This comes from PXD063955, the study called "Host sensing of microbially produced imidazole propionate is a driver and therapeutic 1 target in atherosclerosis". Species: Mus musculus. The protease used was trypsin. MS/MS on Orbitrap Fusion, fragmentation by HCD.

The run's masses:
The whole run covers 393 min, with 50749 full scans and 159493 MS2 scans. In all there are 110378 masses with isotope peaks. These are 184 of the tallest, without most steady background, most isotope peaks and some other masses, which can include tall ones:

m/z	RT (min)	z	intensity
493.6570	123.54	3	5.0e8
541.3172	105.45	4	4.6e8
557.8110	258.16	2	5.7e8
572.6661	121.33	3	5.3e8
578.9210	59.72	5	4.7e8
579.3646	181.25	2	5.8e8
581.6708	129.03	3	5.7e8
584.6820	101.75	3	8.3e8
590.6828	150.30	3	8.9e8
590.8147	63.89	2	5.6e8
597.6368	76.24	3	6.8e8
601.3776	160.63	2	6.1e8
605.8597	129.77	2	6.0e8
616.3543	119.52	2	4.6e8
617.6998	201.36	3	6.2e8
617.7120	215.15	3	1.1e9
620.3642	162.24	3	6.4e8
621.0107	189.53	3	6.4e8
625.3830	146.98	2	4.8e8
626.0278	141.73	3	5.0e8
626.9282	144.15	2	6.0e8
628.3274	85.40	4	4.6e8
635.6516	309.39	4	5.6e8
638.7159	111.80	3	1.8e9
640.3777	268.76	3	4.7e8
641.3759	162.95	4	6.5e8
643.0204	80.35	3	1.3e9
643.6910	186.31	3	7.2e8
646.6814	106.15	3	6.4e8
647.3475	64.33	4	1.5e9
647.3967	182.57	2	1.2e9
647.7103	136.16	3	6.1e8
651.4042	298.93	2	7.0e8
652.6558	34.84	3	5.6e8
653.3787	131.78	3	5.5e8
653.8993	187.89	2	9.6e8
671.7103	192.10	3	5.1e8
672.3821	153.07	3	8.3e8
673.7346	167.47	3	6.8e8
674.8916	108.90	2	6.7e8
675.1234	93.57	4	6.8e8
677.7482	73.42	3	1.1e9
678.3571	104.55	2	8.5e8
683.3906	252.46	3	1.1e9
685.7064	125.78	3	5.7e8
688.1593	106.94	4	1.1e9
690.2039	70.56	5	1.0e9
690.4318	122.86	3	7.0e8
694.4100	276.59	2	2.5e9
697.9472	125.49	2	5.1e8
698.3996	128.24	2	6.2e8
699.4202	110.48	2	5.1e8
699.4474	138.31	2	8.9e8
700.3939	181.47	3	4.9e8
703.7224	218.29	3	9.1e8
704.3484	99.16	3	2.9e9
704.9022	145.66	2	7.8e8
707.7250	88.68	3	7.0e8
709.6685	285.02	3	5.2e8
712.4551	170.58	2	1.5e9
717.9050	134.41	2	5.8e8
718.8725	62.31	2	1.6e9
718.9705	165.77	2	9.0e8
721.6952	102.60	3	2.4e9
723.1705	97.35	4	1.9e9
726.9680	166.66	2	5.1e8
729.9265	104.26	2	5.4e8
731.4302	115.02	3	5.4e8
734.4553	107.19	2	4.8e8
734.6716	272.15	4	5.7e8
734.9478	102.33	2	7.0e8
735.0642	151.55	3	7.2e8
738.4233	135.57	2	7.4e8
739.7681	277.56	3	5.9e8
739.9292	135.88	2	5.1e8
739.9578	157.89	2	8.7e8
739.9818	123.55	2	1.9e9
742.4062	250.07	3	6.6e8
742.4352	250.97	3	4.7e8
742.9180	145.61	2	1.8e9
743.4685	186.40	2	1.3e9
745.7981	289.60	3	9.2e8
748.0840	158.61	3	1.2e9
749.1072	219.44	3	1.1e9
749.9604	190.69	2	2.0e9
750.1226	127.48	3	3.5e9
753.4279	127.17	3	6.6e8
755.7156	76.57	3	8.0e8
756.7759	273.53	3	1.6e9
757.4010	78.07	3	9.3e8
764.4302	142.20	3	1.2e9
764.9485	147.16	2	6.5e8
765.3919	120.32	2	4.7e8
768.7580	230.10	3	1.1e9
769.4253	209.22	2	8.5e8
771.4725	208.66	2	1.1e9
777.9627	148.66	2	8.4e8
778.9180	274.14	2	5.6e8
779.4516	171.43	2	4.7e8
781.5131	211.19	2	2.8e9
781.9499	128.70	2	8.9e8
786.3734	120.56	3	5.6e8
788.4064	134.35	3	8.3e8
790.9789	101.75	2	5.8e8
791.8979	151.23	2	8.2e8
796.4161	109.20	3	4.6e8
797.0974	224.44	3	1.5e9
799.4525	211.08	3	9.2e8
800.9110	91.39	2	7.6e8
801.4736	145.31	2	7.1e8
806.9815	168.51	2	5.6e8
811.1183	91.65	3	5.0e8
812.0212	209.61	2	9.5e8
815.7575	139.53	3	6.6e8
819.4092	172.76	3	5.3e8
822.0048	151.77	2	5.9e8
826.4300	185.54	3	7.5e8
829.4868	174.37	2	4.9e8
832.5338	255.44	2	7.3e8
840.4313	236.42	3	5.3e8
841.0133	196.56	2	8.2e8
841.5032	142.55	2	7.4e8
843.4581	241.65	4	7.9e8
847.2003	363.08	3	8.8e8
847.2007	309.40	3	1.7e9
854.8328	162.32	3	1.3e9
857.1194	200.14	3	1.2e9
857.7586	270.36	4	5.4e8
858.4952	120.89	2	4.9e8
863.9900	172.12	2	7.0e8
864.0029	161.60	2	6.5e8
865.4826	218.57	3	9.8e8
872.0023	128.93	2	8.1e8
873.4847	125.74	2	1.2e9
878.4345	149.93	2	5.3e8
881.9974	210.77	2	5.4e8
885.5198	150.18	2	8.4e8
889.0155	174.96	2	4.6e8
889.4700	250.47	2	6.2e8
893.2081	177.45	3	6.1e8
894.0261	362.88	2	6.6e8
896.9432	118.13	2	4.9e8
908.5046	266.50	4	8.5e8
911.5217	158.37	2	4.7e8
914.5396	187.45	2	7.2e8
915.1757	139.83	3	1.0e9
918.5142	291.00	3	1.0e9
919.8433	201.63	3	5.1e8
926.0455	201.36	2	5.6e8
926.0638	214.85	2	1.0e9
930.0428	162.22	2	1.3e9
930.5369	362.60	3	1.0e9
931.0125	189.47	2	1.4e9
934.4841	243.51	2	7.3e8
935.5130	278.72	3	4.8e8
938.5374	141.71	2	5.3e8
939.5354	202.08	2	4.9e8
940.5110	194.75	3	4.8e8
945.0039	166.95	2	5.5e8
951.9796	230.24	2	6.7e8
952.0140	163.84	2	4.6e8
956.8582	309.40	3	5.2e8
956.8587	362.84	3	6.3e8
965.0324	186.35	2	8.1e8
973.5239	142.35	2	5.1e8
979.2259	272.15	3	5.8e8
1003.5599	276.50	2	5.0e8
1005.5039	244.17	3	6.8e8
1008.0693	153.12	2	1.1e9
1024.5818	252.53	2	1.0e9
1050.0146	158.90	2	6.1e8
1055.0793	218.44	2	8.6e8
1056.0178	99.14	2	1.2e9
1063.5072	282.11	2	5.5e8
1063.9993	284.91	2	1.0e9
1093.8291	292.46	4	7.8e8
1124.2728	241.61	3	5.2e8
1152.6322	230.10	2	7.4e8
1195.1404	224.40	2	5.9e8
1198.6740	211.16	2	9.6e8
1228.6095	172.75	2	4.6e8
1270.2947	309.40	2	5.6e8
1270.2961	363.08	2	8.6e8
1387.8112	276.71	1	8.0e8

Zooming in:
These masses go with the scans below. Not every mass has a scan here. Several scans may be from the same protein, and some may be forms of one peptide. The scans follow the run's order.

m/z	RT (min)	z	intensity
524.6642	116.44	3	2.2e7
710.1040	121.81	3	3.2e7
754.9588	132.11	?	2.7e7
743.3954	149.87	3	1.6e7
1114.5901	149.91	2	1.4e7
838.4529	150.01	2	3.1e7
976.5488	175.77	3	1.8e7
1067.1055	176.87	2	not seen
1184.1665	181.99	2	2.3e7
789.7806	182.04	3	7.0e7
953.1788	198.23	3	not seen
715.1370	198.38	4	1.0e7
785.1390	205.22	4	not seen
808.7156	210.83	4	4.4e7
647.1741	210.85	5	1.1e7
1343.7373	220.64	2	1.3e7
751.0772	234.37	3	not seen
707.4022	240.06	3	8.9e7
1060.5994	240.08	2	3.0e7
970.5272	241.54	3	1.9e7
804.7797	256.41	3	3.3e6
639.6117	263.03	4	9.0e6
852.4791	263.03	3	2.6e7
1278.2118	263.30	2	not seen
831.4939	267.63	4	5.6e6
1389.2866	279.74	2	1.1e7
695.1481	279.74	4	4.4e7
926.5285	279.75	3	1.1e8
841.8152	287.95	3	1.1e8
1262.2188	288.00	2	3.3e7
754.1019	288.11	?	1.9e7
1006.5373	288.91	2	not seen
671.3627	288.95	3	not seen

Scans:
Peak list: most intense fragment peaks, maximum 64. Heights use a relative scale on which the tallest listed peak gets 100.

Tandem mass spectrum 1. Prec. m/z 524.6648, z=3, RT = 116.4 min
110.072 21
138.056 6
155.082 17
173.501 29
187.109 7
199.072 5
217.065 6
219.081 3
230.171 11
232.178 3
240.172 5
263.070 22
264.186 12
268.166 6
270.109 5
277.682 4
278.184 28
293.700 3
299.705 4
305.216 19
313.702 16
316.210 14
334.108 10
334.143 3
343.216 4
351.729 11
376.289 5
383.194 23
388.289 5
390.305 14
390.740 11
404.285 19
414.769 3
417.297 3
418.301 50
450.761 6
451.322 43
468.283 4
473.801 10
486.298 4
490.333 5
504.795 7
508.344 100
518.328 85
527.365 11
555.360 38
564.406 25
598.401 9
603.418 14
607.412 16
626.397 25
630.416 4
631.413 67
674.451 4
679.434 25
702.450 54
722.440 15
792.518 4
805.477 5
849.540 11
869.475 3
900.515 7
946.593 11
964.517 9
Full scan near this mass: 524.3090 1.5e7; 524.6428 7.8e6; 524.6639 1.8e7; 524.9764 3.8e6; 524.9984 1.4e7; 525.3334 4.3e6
First choice: (tmtpro)-LHAPGLDLK(tmtpro)
Match probability: 99%
Protein: AHNAK nucleoprotein (Ahnak, E9Q616)
Labelled peaks: Imm-H = 110.072, internal PGL = 268.166, b2^2 = 278.184, whole tag = 305.216, b3^2 = 313.702, internal PGLD = 383.194, a1 = 390.305, b5^2 = 390.740, b1 = 418.301, y1 = 451.322, y6^2 = 473.801, b7^2 = 504.795, a2 = 527.365, b2 = 555.360, y2 = 564.406, a3 = 598.401, b3 = 626.397, y3 = 679.434, y4 = 792.518, y5 = 849.540, y6 = 946.593
Likely co-fragmented peptide: (tmtpro)-VNLAM(ox)DVGK(tmtpro), 3+, precursor 524.31. Ions: y2 = 508.344, b2 = 518.328, y3 = 607.412, b3 = 631.413, b4 = 702.450, y4 = 722.440, y5 = 869.475, b6 = 964.517

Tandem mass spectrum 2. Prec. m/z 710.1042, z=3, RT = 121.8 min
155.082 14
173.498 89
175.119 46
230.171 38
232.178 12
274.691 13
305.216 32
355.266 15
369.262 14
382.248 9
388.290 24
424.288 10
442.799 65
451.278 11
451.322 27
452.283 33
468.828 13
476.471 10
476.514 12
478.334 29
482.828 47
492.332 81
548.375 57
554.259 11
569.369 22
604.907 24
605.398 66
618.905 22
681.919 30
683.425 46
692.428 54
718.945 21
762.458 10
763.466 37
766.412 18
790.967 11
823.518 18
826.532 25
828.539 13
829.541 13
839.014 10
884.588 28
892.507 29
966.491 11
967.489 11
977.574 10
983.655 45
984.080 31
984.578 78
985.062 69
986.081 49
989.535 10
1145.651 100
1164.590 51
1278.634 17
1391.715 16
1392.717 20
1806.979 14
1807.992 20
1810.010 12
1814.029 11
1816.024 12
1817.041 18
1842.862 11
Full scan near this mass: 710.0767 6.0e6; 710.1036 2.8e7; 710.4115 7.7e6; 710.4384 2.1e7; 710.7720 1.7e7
First choice: (tmtpro)-FK(tmtpro)VPGVEASGPK(tmtpro)
Match probability: 99%
Protein: AHNAK nucleoprotein (Ahnak, E9Q616)
Labelled peaks: internal PG = 155.082, y2^2 = 274.691, whole tag = 305.216, a1 = 424.288, b2^2 = 442.799, y1 = 451.322, b1 = 452.283, b3^2 = 492.332, y2 = 548.375, b5^2 = 569.369, y3 = 605.398, b6^2 = 618.905, b7^2 = 683.425, y4 = 692.428, b8^2 = 718.945, b9^2 = 762.458, y5 = 763.466, b10^2 = 790.967, y11^2 = 839.014, b2 = 884.588, y6 = 892.507, b3 = 983.655, y9 = 1145.651

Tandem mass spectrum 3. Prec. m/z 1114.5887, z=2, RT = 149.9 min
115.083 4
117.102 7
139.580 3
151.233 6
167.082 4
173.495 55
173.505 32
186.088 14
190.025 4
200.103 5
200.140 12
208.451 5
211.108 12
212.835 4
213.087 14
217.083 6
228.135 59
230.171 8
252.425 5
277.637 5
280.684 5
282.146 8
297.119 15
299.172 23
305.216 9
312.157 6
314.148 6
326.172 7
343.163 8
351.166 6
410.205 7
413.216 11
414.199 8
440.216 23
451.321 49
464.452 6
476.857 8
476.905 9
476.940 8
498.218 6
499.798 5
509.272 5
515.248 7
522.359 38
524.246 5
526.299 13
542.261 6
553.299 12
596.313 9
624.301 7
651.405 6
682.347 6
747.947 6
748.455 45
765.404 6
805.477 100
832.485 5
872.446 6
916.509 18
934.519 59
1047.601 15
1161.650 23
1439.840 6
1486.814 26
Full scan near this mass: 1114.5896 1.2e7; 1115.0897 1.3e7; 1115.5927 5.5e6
First choice: VQANLDTPDINIEGPEAK(tmtpro)
Match probability: 99%
Protein: AHNAK nucleoprotein (Ahnak, E9Q616)
Labelled peaks: internal AN = 186.088, internal QA = 200.103, a2 = 200.140, b2-NH3 = 211.108, internal PD = 213.087, internal DT = 217.083, b2 = 228.135, b3-NH3 = 282.146, b3 = 299.172, whole tag = 305.216, internal QAN = 314.148, internal PDI = 326.172, internal NLD = 343.163, b4 = 413.216, internal ANLD = 414.199, internal PDIN = 440.216, y1 = 451.321, b5-NH3 = 509.272, y2 = 522.359, b5 = 526.299, internal PDINI = 553.299, b6-NH3 = 624.301, y3 = 651.405, internal PDINIE = 682.347, y4 = 748.455, y5 = 805.477, y6-H2O = 916.509, y6 = 934.519, y7 = 1047.601, y8 = 1161.650, y11 = 1486.814

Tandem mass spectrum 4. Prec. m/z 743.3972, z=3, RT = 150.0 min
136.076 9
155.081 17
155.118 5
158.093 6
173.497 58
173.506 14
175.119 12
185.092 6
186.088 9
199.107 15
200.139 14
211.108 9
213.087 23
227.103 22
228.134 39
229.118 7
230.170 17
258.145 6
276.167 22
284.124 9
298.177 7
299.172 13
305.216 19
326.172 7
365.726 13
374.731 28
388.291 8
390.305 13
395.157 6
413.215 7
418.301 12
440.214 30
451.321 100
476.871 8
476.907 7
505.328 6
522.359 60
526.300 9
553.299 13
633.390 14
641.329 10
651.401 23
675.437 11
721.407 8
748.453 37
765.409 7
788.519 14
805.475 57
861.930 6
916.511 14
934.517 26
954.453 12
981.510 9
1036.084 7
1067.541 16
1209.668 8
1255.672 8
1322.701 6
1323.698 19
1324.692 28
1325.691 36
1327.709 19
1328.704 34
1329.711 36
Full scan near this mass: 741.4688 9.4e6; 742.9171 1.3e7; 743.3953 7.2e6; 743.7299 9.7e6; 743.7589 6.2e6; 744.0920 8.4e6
The same neutral mass as scan 3, at another charge and at about the same time. The peaks in common include that scan's b4, b5, y1, y2, y3, y4, y5 and y6.
First choice: VQANLDTPDINIEGPEAK(tmtpro)
Match probability: 99%
Protein: AHNAK nucleoprotein (Ahnak, E9Q616)
Labelled peaks: internal GP = 155.081, internal AN-CO = 158.093, internal PD-CO = 185.092, internal AN = 186.088, internal TP = 199.107, a2 = 200.139, b2-NH3 = 211.108, internal PD = 213.087, internal PE = 227.103, b2 = 228.134, internal LD = 229.118, internal EGP = 284.124, b3 = 299.172, whole tag = 305.216, internal PDI = 326.172, y4-H2O^2 = 365.726, y4^2 = 374.731, b4 = 413.215, internal PDIN = 440.214, y1 = 451.321, y2-NH3 = 505.328, y2 = 522.359, b5 = 526.300, internal PDINI = 553.299, y3-H2O = 633.390, b6 = 641.329, y3 = 651.401, y4 = 748.453, y5 = 805.475, y6-H2O = 916.511, y6 = 934.517, b9 = 954.453, b10 = 1067.541

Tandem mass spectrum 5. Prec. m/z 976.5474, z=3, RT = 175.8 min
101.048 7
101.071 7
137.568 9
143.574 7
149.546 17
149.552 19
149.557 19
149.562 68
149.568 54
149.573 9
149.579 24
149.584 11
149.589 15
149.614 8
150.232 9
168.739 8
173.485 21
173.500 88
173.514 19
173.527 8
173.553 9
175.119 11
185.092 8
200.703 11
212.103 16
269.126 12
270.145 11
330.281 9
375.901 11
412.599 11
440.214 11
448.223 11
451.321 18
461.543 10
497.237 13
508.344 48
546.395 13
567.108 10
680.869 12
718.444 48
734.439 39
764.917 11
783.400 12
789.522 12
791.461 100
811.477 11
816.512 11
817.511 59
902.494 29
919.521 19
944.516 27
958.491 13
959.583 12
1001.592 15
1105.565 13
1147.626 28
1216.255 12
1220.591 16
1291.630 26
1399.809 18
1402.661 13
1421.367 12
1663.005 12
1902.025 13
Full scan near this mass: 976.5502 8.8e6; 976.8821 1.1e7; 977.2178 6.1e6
First choice: IK(tmtpro)GDVPSVGLEGPNIDLQGPEGK(tmtpro)
Match probability: 99%
Protein: AHNAK nucleoprotein (Ahnak, E9Q616)
Labelled peaks: Imm-Q = 101.071, internal GPN = 269.126, internal PNID = 440.214, y1 = 451.321, y2 = 508.344, b2 = 546.395, b4 = 718.444, y4 = 734.439, y12^2 = 764.917, a5 = 789.522, y5 = 791.461, b5 = 817.511, y6-NH3 = 902.494, y6 = 919.521, b7 = 1001.592, y8 = 1147.626, b11 = 1399.809

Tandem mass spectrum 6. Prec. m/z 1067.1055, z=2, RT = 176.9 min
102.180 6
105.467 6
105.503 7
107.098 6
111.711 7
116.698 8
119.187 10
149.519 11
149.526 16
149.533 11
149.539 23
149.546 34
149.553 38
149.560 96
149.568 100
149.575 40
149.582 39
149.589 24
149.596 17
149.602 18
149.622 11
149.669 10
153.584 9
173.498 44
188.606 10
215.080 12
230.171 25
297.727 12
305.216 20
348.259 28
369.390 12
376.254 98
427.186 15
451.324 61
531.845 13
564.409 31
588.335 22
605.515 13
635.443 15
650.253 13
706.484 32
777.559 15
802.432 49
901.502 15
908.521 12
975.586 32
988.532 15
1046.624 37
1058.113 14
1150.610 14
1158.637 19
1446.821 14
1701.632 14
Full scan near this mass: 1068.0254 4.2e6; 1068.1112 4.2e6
First choice: (tmtpro)-APDVDVSVAGPDAALK(tmtpro)
Match probability: 99%
Protein: AHNAK nucleoprotein (Ahnak, E9Q616)
Labelled peaks: whole tag = 305.216, a1 = 348.259, b1 = 376.254, internal PDVD = 427.186, y1 = 451.324, y2 = 564.409, b3 = 588.335, y3 = 635.443, y4 = 706.484, b5 = 802.432, b6 = 901.502, y7 = 975.586, b7 = 988.532, y8 = 1046.624, prec-H2O^2 = 1058.113, b9 = 1158.637, y12 = 1446.821

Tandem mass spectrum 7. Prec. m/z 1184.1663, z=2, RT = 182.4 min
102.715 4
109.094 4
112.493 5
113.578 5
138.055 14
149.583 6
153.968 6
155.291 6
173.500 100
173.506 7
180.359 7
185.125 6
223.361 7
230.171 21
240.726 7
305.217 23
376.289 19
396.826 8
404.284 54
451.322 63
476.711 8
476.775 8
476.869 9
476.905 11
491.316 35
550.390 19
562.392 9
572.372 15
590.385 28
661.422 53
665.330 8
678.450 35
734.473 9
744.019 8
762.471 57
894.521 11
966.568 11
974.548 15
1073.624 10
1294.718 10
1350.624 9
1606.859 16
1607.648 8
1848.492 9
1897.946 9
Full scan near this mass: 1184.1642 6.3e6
First choice: (tmtpro)-VSVATPDVSLEASEGAVK(tmtpro)
Match probability: 99%
Protein: AHNAK nucleoprotein (Ahnak, E9Q616)
Labelled peaks: whole tag = 305.217, a1 = 376.289, b1 = 404.284, y1 = 451.322, b2 = 491.316, y2 = 550.390, a3 = 562.392, b3-H2O = 572.372, b3 = 590.385, b4 = 661.422, y4 = 678.450, a5 = 734.473, b5 = 762.471, y6 = 894.521, b7 = 974.548, b8 = 1073.624, y10 = 1294.718

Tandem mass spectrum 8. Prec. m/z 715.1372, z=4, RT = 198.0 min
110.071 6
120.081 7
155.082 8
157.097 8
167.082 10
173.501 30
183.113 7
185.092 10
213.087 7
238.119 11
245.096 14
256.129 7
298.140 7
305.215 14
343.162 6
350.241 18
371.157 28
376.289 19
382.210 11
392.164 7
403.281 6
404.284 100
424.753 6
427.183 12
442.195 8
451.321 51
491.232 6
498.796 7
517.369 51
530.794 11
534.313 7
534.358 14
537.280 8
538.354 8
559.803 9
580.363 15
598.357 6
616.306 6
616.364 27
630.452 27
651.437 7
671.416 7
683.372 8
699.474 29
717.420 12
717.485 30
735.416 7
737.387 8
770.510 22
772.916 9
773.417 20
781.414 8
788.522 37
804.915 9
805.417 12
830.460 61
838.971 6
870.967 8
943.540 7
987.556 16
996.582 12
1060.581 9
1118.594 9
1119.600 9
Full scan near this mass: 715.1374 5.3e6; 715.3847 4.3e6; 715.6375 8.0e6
First choice: (tmtpro)-VPDVDISSPGINVEAPDIHM(ox)K(tmtpro)
Match probability: 99%
Protein: AHNAK nucleoprotein (Ahnak, E9Q616)
Labelled peaks: Imm-H = 110.071, internal EAP = 298.140, whole tag = 305.215, internal NVE = 343.162, a1 = 376.289, internal PGIN = 382.210, b1 = 404.284, y4^2 = 424.753, internal PDVD = 427.183, y1 = 451.321, y6-CH4SO^2 = 498.796, y6^2 = 530.794, y2-CH4SO = 534.358, y2 = 598.357, b3 = 616.364, y3-CH4SO = 671.416, y3 = 735.416, y10^2 = 737.387, b5 = 830.460, y13-CH4SO^2 = 838.971, y13^2 = 870.967, b6 = 943.540, y6-CH4SO = 996.582, y6 = 1060.581

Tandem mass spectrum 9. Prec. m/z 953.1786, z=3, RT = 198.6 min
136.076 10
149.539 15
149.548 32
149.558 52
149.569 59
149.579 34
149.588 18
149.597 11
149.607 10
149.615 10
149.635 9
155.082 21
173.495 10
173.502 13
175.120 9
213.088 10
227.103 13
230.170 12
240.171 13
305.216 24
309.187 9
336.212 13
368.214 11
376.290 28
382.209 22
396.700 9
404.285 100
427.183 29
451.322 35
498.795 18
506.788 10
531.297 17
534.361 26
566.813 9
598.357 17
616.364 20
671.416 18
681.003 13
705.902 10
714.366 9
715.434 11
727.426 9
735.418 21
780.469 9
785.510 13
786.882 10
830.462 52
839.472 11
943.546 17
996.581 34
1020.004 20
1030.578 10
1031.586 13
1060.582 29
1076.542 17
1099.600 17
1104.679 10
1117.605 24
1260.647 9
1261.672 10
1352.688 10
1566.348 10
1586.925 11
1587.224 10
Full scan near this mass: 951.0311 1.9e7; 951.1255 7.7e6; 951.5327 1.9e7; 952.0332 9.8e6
Same neutral mass as scan 8, at another charge. The peaks in common include scan 8's b1, b3, b5, b6, y1, y2, y3 and y6.
First choice: (tmtpro)-VPDVDISSPGINVEAPDIHM(ox)K(tmtpro)
Match probability: 99%
Protein: AHNAK nucleoprotein (Ahnak, E9Q616)
Labelled peaks: whole tag = 305.216, y3-CH4SO^2 = 336.212, y3^2 = 368.214, a1 = 376.290, internal PGIN = 382.209, b1 = 404.285, internal PDVD = 427.183, y1 = 451.322, y2-CH4SO = 534.361, y2 = 598.357, b3 = 616.364, y3-CH4SO = 671.416, b4 = 715.434, y3 = 735.418, b5 = 830.462, b6 = 943.546, y6-CH4SO = 996.581, b7 = 1030.578, b7+i = 1031.586, y6 = 1060.582, b8-H2O = 1099.600, b8 = 1117.605

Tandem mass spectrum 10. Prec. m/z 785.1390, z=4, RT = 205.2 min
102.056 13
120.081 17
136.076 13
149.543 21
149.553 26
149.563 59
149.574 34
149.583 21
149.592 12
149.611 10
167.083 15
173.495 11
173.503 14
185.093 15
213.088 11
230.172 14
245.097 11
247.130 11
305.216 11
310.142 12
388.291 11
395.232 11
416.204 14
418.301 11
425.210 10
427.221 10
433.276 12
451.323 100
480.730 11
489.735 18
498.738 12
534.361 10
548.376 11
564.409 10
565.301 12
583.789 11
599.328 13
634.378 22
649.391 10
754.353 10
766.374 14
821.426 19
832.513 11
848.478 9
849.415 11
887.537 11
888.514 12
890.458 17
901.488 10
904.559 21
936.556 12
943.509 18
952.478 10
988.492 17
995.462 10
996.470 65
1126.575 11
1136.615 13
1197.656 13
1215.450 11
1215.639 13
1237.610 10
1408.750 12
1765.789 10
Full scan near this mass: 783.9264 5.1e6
First choice: (tmtpro)-MEGGSTEIGAQMPSLEGGLSTSDM(ox)K(tmtpro)
Match probability: 90%
Protein: AHNAK nucleoprotein (Ahnak, E9Q616)
Labelled peaks: Imm-E = 102.056, whole tag = 305.216, internal PSLE = 427.221, y1 = 451.323, y2-CH4SO = 534.361, b2 = 565.301, y3-CH4SO = 649.391, b5 = 766.374, y13^2 = 821.426, b6-H2O = 849.415, y6 = 988.492, b7 = 996.470, y9 = 1215.639, b10 = 1237.610

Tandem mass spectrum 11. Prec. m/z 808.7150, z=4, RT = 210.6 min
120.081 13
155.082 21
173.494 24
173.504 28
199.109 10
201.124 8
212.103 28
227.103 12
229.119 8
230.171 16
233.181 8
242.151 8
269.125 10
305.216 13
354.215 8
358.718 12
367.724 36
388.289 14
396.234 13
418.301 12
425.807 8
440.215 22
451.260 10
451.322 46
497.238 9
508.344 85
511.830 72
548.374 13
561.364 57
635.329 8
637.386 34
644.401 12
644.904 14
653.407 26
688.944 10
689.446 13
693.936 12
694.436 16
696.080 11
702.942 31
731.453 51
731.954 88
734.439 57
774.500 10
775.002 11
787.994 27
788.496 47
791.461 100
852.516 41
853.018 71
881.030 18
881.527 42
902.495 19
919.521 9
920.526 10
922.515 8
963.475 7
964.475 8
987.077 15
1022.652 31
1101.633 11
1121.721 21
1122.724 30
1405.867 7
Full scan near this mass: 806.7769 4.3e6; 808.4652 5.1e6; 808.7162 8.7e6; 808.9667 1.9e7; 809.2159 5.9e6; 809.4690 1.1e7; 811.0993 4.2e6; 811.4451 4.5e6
Against scan 5, the neutral mass is about 304.21 Da heavier. Shared peaks include that scan's y1, y2, y4, y5 and y6. Shifted by that mass: that scan's b4 to 1022.652, b5 to 1121.721.
First choice: (tmtpro)-IK(tmtpro)GDVPSVGLEGPNIDLQGPEGK(tmtpro)
Match probability: 99%
Protein: AHNAK nucleoprotein (Ahnak, E9Q616)
Labelled peaks: internal GP = 155.082, internal PE-CO = 199.109, internal ID-CO = 201.124, internal PN = 212.103, internal PE = 227.103, internal ID = 229.119, internal LQ = 242.151, internal GPN = 269.125, whole tag = 305.216, y4-H2O^2 = 358.718, y4^2 = 367.724, y5^2 = 396.234, b1 = 418.301, b2^2 = 425.807, internal PNID = 440.215, y6-H2O^2 = 451.260, y1 = 451.322, y2 = 508.344, b4^2 = 511.830, b5^2 = 561.364, y3 = 637.386, b7-H2O^2 = 644.401, b7-H2O^2+i = 644.904, b7^2 = 653.407, b8-H2O^2 = 693.936, b8-H2O^2+i = 694.436, b8^2 = 702.942, b9^2 = 731.453, b9^2+i = 731.954, y4 = 734.439, b10^2 = 787.994, b10^2+i = 788.496, y5 = 791.461, b11^2 = 852.516, b11^2+i = 853.018, b12^2 = 881.030, y6-NH3 = 902.495, y6 = 919.521, b4 = 1022.652, b5 = 1121.721

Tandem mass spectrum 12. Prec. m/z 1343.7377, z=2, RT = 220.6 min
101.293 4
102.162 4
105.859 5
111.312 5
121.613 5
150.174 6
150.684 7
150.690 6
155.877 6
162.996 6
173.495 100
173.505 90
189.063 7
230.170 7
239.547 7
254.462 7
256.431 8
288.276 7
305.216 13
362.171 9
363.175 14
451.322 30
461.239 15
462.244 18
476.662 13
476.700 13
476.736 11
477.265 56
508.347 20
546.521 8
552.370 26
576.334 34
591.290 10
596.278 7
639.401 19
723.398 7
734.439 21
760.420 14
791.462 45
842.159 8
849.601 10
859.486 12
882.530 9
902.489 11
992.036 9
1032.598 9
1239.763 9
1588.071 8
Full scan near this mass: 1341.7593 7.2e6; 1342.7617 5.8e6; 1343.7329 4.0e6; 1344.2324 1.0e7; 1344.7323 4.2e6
Relative to scan 5, the neutral mass is about 241.16 Da lighter. Recurring here: scan 5's y1, y2, y4 and y5. Shifted by that mass: that scan's b7 to 760.420 (b5 here).
First choice: (tmtpro)-GDVPSVGLEGPNIDLQGPEGK(tmtpro)
Match probability: 90%
Protein: AHNAK nucleoprotein (Ahnak, E9Q616)
Labelled peaks: whole tag = 305.216, y1 = 451.322, b2 = 477.265, y2 = 508.347, b3 = 576.334, y4 = 734.439, b5 = 760.420, y5 = 791.462, b6 = 859.486, y6-NH3 = 902.489, y7 = 1032.598

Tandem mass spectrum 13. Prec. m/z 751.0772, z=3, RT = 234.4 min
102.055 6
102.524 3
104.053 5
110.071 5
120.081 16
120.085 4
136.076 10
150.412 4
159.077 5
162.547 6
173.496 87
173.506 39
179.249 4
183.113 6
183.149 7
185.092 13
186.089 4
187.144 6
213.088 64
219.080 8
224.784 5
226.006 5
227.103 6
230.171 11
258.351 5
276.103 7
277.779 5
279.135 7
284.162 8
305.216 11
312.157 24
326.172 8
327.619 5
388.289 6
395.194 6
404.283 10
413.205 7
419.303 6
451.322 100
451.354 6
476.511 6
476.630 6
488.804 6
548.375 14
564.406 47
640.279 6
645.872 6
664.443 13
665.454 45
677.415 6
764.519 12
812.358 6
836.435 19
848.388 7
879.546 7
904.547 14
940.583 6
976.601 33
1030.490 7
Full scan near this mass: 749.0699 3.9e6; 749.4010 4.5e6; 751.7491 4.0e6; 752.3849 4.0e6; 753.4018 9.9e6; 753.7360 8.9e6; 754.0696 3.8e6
First choice: MSGIDATTALSVGAPDVTLK(tmtpro)
Match probability: 99%
Protein: AHNAK nucleoprotein (Ahnak, E9Q616)
Labelled peaks: Imm-M = 104.053, b2 = 219.080, b3 = 276.103, whole tag = 305.216, internal PDV = 312.157, internal PDVT = 413.205, y1 = 451.322, y6^2 = 488.804, y2 = 564.406, y10^2 = 645.872, y3 = 665.454, y4 = 764.519, b9 = 848.388, y5 = 879.546, y6 = 976.601, b11-H2O = 1030.490

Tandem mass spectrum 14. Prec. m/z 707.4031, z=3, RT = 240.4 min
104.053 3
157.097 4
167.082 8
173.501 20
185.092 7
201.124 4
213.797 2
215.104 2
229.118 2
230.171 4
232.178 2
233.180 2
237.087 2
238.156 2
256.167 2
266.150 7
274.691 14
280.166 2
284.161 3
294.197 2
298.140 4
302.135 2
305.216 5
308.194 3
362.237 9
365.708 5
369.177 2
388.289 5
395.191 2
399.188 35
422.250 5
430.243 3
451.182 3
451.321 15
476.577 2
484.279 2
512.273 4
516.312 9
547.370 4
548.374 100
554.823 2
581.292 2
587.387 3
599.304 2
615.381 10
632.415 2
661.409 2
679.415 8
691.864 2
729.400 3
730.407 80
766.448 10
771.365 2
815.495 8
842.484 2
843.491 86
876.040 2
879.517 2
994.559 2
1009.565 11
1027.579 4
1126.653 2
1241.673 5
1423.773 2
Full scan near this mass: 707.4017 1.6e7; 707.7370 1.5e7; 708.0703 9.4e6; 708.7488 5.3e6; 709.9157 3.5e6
First choice: (tmtpro)-GPGVDLPSVDLSMPK(tmtpro)
Match probability: 99%
Protein: AHNAK nucleoprotein (Ahnak, E9Q616)
Labelled peaks: Imm-M = 104.053, internal GV = 157.097, internal PS-H2O = 167.082, internal PS = 185.092, internal LS = 201.124, internal VD = 215.104, internal DL = 229.118, internal PSV-H2O = 266.150, y2^2 = 274.691, internal PSV = 284.161, internal SVD = 302.135, whole tag = 305.216, b1 = 362.237, internal PGVD = 369.177, internal PSVD = 399.188, y1 = 451.321, internal PSVDL = 512.273, b3 = 516.312, y2 = 548.374, a4 = 587.387, internal PSVDLS = 599.304, b4 = 615.381, y3-H2O = 661.409, y3 = 679.415, b5 = 730.407, y4 = 766.448, a6 = 815.495, b6 = 843.491, y6 = 994.559, b8-H2O = 1009.565, b8 = 1027.579, b9 = 1126.653, b10 = 1241.673, b12-H2O = 1423.773

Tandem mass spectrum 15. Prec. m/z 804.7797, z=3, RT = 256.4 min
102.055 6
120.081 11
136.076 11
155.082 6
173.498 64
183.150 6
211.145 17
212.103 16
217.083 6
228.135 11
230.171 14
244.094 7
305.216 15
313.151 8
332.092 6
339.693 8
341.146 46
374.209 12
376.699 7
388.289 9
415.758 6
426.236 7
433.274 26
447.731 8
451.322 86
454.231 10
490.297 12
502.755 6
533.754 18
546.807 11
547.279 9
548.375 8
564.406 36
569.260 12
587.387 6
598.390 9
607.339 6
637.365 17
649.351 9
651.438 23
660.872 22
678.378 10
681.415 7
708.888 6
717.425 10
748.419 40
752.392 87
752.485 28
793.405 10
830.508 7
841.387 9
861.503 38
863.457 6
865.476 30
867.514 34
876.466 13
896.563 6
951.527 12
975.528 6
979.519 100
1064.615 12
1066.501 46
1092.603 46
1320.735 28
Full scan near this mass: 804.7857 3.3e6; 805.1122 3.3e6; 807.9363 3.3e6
First choice: (tmtpro)-QGFDLNIPGGEIDTSLK(tmtpro)
Match probability: 99%
Protein: AHNAK nucleoprotein (Ahnak, E9Q616)
Labelled peaks: Imm-E = 102.055, Imm-F = 120.081, internal PG = 155.082, internal IP-CO = 183.150, internal IP = 211.145, internal PGG = 212.103, internal DT = 217.083, internal LN = 228.135, internal GGE = 244.094, whole tag = 305.216, internal PGGE = 341.146, b1 = 433.274, y1 = 451.322, internal PGGEI = 454.231, b2 = 490.297, y7-NH3^2 = 546.807, y2 = 564.406, internal PGGEID = 569.260, b3 = 637.365, y3 = 651.438, y10^2 = 660.872, b4 = 752.392, y4 = 752.485, b5 = 865.476, y5 = 867.514, a6 = 951.527, b6 = 979.519, a7 = 1064.615, b7 = 1092.603, y10 = 1320.735

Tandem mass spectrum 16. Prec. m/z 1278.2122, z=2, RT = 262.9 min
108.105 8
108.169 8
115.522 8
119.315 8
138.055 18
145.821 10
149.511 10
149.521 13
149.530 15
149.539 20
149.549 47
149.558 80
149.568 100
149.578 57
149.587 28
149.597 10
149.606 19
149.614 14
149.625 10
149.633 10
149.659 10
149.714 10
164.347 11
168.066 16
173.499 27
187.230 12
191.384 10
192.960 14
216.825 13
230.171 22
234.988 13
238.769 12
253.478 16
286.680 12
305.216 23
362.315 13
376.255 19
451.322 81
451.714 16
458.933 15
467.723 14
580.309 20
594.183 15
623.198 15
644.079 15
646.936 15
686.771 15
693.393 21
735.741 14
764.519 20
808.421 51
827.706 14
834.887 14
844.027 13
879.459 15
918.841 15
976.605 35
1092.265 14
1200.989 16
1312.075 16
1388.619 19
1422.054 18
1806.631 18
Compared with scan 13, the neutral mass is about 304.20 Da heavier. Recurring here: that scan's y1, y4 and y6. Shifted by that mass: that scan's b3 to 580.309.
First choice: (tmtpro)-MSGIDATTALSVGAPDVTLK(tmtpro)
Match probability: 90%
Protein: AHNAK nucleoprotein (Ahnak, E9Q616)
Labelled peaks: whole tag = 305.216, y1 = 451.322, b3 = 580.309, b4 = 693.393, y4 = 764.519, b5 = 808.421, b6 = 879.459, y6 = 976.605

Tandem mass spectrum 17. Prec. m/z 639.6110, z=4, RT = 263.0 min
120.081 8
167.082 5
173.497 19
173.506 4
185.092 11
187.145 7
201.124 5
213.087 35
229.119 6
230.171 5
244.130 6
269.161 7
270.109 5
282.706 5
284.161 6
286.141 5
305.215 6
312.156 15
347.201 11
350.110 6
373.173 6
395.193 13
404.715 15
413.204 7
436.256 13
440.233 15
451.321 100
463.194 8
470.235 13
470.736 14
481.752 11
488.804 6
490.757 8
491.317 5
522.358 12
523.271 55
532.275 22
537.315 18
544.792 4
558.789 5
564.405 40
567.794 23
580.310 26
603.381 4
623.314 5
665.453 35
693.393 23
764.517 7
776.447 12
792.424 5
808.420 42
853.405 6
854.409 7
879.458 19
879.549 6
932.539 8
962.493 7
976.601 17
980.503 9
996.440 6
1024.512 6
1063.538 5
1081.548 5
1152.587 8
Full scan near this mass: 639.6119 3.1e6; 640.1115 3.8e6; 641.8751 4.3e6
Same neutral mass as scan 16, in a different charge state and at about the same time. Recurring here: that scan's b3, b4, b5, b6, y1, y4 and y6.
First choice: (tmtpro)-MSGIDATTALSVGAPDVTLK(tmtpro)
Match probability: 99%
Protein: AHNAK nucleoprotein (Ahnak, E9Q616)
Labelled peaks: internal PD-CO = 185.092, internal LS = 201.124, internal PD = 213.087, internal ID = 229.119, internal SVG = 244.130, y2^2 = 282.706, internal GID = 286.141, whole tag = 305.215, internal PDV = 312.156, internal SGID = 373.173, internal PDVT = 413.204, b1 = 436.256, y1 = 451.321, y6^2 = 488.804, y2 = 564.405, b3 = 580.310, y3 = 665.453, b4 = 693.393, y4 = 764.517, b5 = 808.420, b6 = 879.458, y5 = 879.549, b7-H2O = 962.493, y6 = 976.601, b7 = 980.503, b8-H2O = 1063.538, b8 = 1081.548, b9 = 1152.587

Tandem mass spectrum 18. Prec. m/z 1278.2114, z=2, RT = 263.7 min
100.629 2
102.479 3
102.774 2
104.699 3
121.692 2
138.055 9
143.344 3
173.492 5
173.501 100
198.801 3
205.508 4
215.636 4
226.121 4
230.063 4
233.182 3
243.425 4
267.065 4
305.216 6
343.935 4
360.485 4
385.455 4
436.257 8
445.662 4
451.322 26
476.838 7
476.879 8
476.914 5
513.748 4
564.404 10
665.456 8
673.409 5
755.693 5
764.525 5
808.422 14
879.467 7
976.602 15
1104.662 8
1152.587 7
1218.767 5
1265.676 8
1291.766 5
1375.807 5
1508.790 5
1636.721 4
Same precursor as scan 16. Shared peaks include scan 16's b5, b6, y1, y4 and y6.
First choice: (tmtpro)-MSGIDATTALSVGAPDVTLK(tmtpro)
Match probability: 99%
Protein: AHNAK nucleoprotein (Ahnak, E9Q616)
Labelled peaks: internal GAP = 226.121, whole tag = 305.216, b1 = 436.257, y1 = 451.322, y2 = 564.404, y3 = 665.456, y4 = 764.525, b5 = 808.422, b6 = 879.467, y6 = 976.602, y8 = 1104.662, b9 = 1152.587, b10 = 1265.676, b13 = 1508.790

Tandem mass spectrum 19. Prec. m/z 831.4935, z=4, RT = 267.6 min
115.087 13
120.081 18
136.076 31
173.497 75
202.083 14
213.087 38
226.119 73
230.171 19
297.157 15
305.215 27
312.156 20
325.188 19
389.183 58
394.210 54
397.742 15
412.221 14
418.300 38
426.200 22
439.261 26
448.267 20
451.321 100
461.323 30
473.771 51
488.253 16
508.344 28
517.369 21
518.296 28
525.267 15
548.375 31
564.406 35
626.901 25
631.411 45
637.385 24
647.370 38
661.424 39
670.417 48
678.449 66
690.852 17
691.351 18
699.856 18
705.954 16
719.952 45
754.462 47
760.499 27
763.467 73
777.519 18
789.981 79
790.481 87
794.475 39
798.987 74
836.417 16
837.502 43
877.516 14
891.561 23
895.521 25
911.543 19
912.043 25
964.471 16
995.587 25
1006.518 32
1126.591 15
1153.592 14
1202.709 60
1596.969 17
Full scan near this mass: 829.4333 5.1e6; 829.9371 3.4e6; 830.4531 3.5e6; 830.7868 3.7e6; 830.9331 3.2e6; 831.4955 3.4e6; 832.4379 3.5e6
First choice: (tmtpro)-IK(tmtpro)APSFSVSAPQVSIPDVNVNLK(tmtpro)
Match probability: 99%
Protein: AHNAK nucleoprotein (Ahnak, E9Q616)
Labelled peaks: Imm-F = 120.081, internal PD = 213.087, internal PQ = 226.119, internal APQ = 297.157, whole tag = 305.215, internal PDV = 312.156, internal PQV = 325.188, internal PQVS = 412.221, b1 = 418.300, internal PDVN = 426.200, y1 = 451.321, b3^2 = 461.323, internal PDVNV = 525.267, y2 = 564.406, b6^2 = 626.901, y3-NH3 = 661.424, b7^2 = 670.417, y3 = 678.449, b8^2 = 719.952, b9-H2O^2 = 754.462, y4-NH3 = 760.499, b9^2 = 763.467, y4 = 777.519, b10-H2O^2 = 789.981, b10-H2O^2+i = 790.481, b10^2 = 798.987, y5 = 891.561, b12^2 = 911.543, b12^2+i = 912.043, b14-H2O^2 = 995.587, y8 = 1202.709, b10 = 1596.969

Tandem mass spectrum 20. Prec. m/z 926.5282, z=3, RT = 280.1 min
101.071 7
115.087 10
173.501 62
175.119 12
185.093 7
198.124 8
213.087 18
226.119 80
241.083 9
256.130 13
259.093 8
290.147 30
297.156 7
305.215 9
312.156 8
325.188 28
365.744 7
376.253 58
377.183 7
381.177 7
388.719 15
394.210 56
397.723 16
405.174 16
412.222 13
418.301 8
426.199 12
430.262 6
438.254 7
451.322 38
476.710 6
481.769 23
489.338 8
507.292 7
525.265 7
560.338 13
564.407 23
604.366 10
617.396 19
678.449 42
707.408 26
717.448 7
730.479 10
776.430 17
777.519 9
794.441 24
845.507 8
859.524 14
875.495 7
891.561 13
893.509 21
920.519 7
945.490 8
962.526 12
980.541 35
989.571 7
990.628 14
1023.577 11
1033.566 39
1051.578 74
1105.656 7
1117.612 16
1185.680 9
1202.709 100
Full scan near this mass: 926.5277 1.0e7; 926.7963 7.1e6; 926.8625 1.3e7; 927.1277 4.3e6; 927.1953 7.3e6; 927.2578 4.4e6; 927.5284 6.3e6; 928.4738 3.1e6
Compared with scan 19, the neutral mass is about 545.38 Da lighter. The peaks in common include scan 19's y1, y2, y3, y4, y5 and y8. Moved by the same mass: that scan's b10 to 1051.578 (b8 here).
First choice: (tmtpro)-APSFSVSAPQVSIPDVNVNLK(tmtpro)
Match probability: 99%
Protein: AHNAK nucleoprotein (Ahnak, E9Q616)
Labelled peaks: Imm-Q = 101.071, internal PS = 185.093, internal PQ-CO = 198.124, internal PD = 213.087, internal PQ = 226.119, internal SAP = 256.130, internal APQ = 297.156, whole tag = 305.215, internal PDV = 312.156, internal PQV = 325.188, b1 = 376.253, internal PQVS = 412.222, internal PDVN = 426.199, y1 = 451.322, internal PDVNV = 525.265, b3 = 560.338, y2 = 564.407, y3 = 678.449, b4 = 707.408, b5-H2O = 776.430, y4 = 777.519, b5 = 794.441, b6-H2O = 875.495, y5 = 891.561, b6 = 893.509, prec-H2O^3 = 920.519, b7-H2O = 962.526, b7 = 980.541, y6 = 990.628, a8 = 1023.577, b8-H2O = 1033.566, b8 = 1051.578, y7 = 1105.656, y8-NH3 = 1185.680, y8 = 1202.709

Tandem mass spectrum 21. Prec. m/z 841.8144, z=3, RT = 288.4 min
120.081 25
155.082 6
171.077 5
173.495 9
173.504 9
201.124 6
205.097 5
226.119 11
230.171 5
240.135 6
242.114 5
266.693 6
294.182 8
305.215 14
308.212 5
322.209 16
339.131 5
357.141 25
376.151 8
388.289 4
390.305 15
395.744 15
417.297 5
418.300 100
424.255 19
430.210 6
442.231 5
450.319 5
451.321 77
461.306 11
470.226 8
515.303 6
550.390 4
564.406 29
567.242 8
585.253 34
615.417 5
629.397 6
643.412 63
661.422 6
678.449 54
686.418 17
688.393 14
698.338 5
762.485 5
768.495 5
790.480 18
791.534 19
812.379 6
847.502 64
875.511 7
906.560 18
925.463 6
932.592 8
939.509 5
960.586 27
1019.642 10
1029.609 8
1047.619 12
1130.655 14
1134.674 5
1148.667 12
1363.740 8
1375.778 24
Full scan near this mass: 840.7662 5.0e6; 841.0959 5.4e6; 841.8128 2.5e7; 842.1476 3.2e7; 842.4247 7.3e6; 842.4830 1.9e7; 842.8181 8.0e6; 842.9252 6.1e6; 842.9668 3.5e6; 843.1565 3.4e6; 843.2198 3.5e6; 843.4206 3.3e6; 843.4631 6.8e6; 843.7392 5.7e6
First choice: (tmtpro)-LPQFGISTPGSDLDINIK(tmtpro)
Match probability: 99%
Protein: AHNAK nucleoprotein (Ahnak, E9Q616)
Labelled peaks: Imm-F = 120.081, internal PG = 155.082, internal IS = 201.124, internal FG = 205.097, internal PQ = 226.119, internal PGS = 242.114, whole tag = 305.215, internal PGSD = 357.141, a1 = 390.305, b1 = 418.300, internal PQFG = 430.210, y1 = 451.321, internal PGSDL = 470.226, y2 = 564.406, internal PGSDLD = 585.253, a3 = 615.417, b3 = 643.412, y3-NH3 = 661.422, y3 = 678.449, y10^2 = 688.393, a4 = 762.485, b4 = 790.480, y4 = 791.534, b5 = 847.502, y5 = 906.560, a6 = 932.592, b6 = 960.586, y6 = 1019.642, b7-H2O = 1029.609, b7 = 1047.619, b8-H2O = 1130.655, y7 = 1134.674, b8 = 1148.667, y10 = 1375.778

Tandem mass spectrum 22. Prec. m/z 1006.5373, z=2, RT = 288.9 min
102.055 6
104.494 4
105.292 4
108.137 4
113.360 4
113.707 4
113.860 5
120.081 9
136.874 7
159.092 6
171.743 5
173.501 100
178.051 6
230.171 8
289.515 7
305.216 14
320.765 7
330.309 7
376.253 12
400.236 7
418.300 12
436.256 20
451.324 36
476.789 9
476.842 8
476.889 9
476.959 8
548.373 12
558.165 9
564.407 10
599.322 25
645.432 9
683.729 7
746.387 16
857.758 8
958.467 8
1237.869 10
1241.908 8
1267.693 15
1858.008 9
First choice: (tmtpro)-MYFPDVEFDIK(tmtpro)
Match probability: 99%
Protein: AHNAK nucleoprotein (Ahnak, E9Q616)
Labelled peaks: Imm-E = 102.055, Imm-F = 120.081, whole tag = 305.216, b1 = 436.256, y1 = 451.324, y2 = 564.407, b2 = 599.322, b3 = 746.387, b5 = 958.467

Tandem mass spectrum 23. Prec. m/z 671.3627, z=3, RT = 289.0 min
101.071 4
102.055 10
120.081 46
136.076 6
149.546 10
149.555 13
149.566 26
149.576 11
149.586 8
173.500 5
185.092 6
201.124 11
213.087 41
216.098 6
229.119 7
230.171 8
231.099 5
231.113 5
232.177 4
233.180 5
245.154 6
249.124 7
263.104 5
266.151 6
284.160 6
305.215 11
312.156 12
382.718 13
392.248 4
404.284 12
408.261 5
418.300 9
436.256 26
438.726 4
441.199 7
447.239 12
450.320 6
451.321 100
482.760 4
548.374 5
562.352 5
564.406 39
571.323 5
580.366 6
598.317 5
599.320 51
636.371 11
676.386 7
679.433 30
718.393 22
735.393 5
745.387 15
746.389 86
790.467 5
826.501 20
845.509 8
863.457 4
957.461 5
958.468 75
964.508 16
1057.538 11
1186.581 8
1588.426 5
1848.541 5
The same neutral mass as scan 22, in a different charge state and at about the same time. Shared peaks include that scan's b1, b2, b3, b5, y1 and y2.
First choice: (tmtpro)-MYFPDVEFDIK(tmtpro)
Match probability: 99%
Protein: AHNAK nucleoprotein (Ahnak, E9Q616)
Labelled peaks: Imm-E = 102.055, Imm-F = 120.081, Imm-Y = 136.076, internal PD-CO = 185.092, internal VE-CO = 201.124, internal PD = 213.087, internal VE = 229.119, internal FD = 263.104, whole tag = 305.215, internal PDV = 312.156, a1 = 408.261, b1 = 436.256, internal PDVE = 441.199, y1 = 451.321, y2 = 564.406, a2 = 571.323, b2 = 599.320, y3 = 679.433, a3 = 718.393, b3 = 746.389, y4 = 826.501, b5 = 958.468, b6 = 1057.538, b7 = 1186.581

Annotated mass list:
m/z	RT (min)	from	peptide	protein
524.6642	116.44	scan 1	(tmtpro)-LHAPGLDLK(tmtpro)	Ahnak
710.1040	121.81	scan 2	(tmtpro)-FK(tmtpro)VPGVEASGPK(tmtpro)	Ahnak
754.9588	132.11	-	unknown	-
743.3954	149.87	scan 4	VQANLDTPDINIEGPEAK(tmtpro)	Ahnak
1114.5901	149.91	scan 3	VQANLDTPDINIEGPEAK(tmtpro)	Ahnak
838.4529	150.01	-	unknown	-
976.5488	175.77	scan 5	IK(tmtpro)GDVPSVGLEGPNIDLQGPEGK(tmtpro)	Ahnak
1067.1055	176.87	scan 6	(tmtpro)-APDVDVSVAGPDAALK(tmtpro)	Ahnak
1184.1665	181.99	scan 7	(tmtpro)-VSVATPDVSLEASEGAVK(tmtpro)	Ahnak
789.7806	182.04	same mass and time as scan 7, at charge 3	(tmtpro)-VSVATPDVSLEASEGAVK(tmtpro)	Ahnak
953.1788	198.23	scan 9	(tmtpro)-VPDVDISSPGINVEAPDIHM(ox)K(tmtpro)	Ahnak
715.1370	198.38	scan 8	(tmtpro)-VPDVDISSPGINVEAPDIHM(ox)K(tmtpro)	Ahnak
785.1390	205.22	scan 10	(tmtpro)-MEGGSTEIGAQMPSLEGGLSTSDM(ox)K(tmtpro)	Ahnak
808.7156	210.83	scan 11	(tmtpro)-IK(tmtpro)GDVPSVGLEGPNIDLQGPEGK(tmtpro)	Ahnak
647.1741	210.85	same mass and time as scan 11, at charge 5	(tmtpro)-IK(tmtpro)GDVPSVGLEGPNIDLQGPEGK(tmtpro)	Ahnak
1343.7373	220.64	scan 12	(tmtpro)-GDVPSVGLEGPNIDLQGPEGK(tmtpro)	Ahnak
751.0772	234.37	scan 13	MSGIDATTALSVGAPDVTLK(tmtpro)	Ahnak
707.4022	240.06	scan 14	(tmtpro)-GPGVDLPSVDLSMPK(tmtpro)	Ahnak
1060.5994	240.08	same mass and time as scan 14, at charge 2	(tmtpro)-GPGVDLPSVDLSMPK(tmtpro)	Ahnak
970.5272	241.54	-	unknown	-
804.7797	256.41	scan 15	(tmtpro)-QGFDLNIPGGEIDTSLK(tmtpro)	Ahnak
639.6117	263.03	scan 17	(tmtpro)-MSGIDATTALSVGAPDVTLK(tmtpro)	Ahnak
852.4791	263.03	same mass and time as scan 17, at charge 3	(tmtpro)-MSGIDATTALSVGAPDVTLK(tmtpro)	Ahnak
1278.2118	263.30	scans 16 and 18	(tmtpro)-MSGIDATTALSVGAPDVTLK(tmtpro)	Ahnak
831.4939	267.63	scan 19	(tmtpro)-IK(tmtpro)APSFSVSAPQVSIPDVNVNLK(tmtpro)	Ahnak
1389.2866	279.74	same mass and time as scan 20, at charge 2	(tmtpro)-APSFSVSAPQVSIPDVNVNLK(tmtpro)	Ahnak
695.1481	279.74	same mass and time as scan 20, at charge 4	(tmtpro)-APSFSVSAPQVSIPDVNVNLK(tmtpro)	Ahnak
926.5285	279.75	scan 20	(tmtpro)-APSFSVSAPQVSIPDVNVNLK(tmtpro)	Ahnak
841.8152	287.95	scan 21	(tmtpro)-LPQFGISTPGSDLDINIK(tmtpro)	Ahnak
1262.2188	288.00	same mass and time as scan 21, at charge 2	(tmtpro)-LPQFGISTPGSDLDINIK(tmtpro)	Ahnak
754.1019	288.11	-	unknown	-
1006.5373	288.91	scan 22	(tmtpro)-MYFPDVEFDIK(tmtpro)	Ahnak
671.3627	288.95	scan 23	(tmtpro)-MYFPDVEFDIK(tmtpro)	Ahnak

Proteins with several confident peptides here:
- Scans 1, 2, 3, 4, 5, 6, 7, 8, 9, 10, 11, 12, 13, 14, 15, 16, 17, 18, 19, 20, 21, 22 and 23: 16 peptides of AHNAK nucleoprotein (Ahnak, E9Q616). These scans cover residues 4820-4852, 4868-4878, 4899-4919, 4923-4934, 4944-4984, 4988-5010, 5028-5052, 5062-5076, 5104-5112, 5127-5146, 5165-5182 and 5188-5205 of its 5656 residues.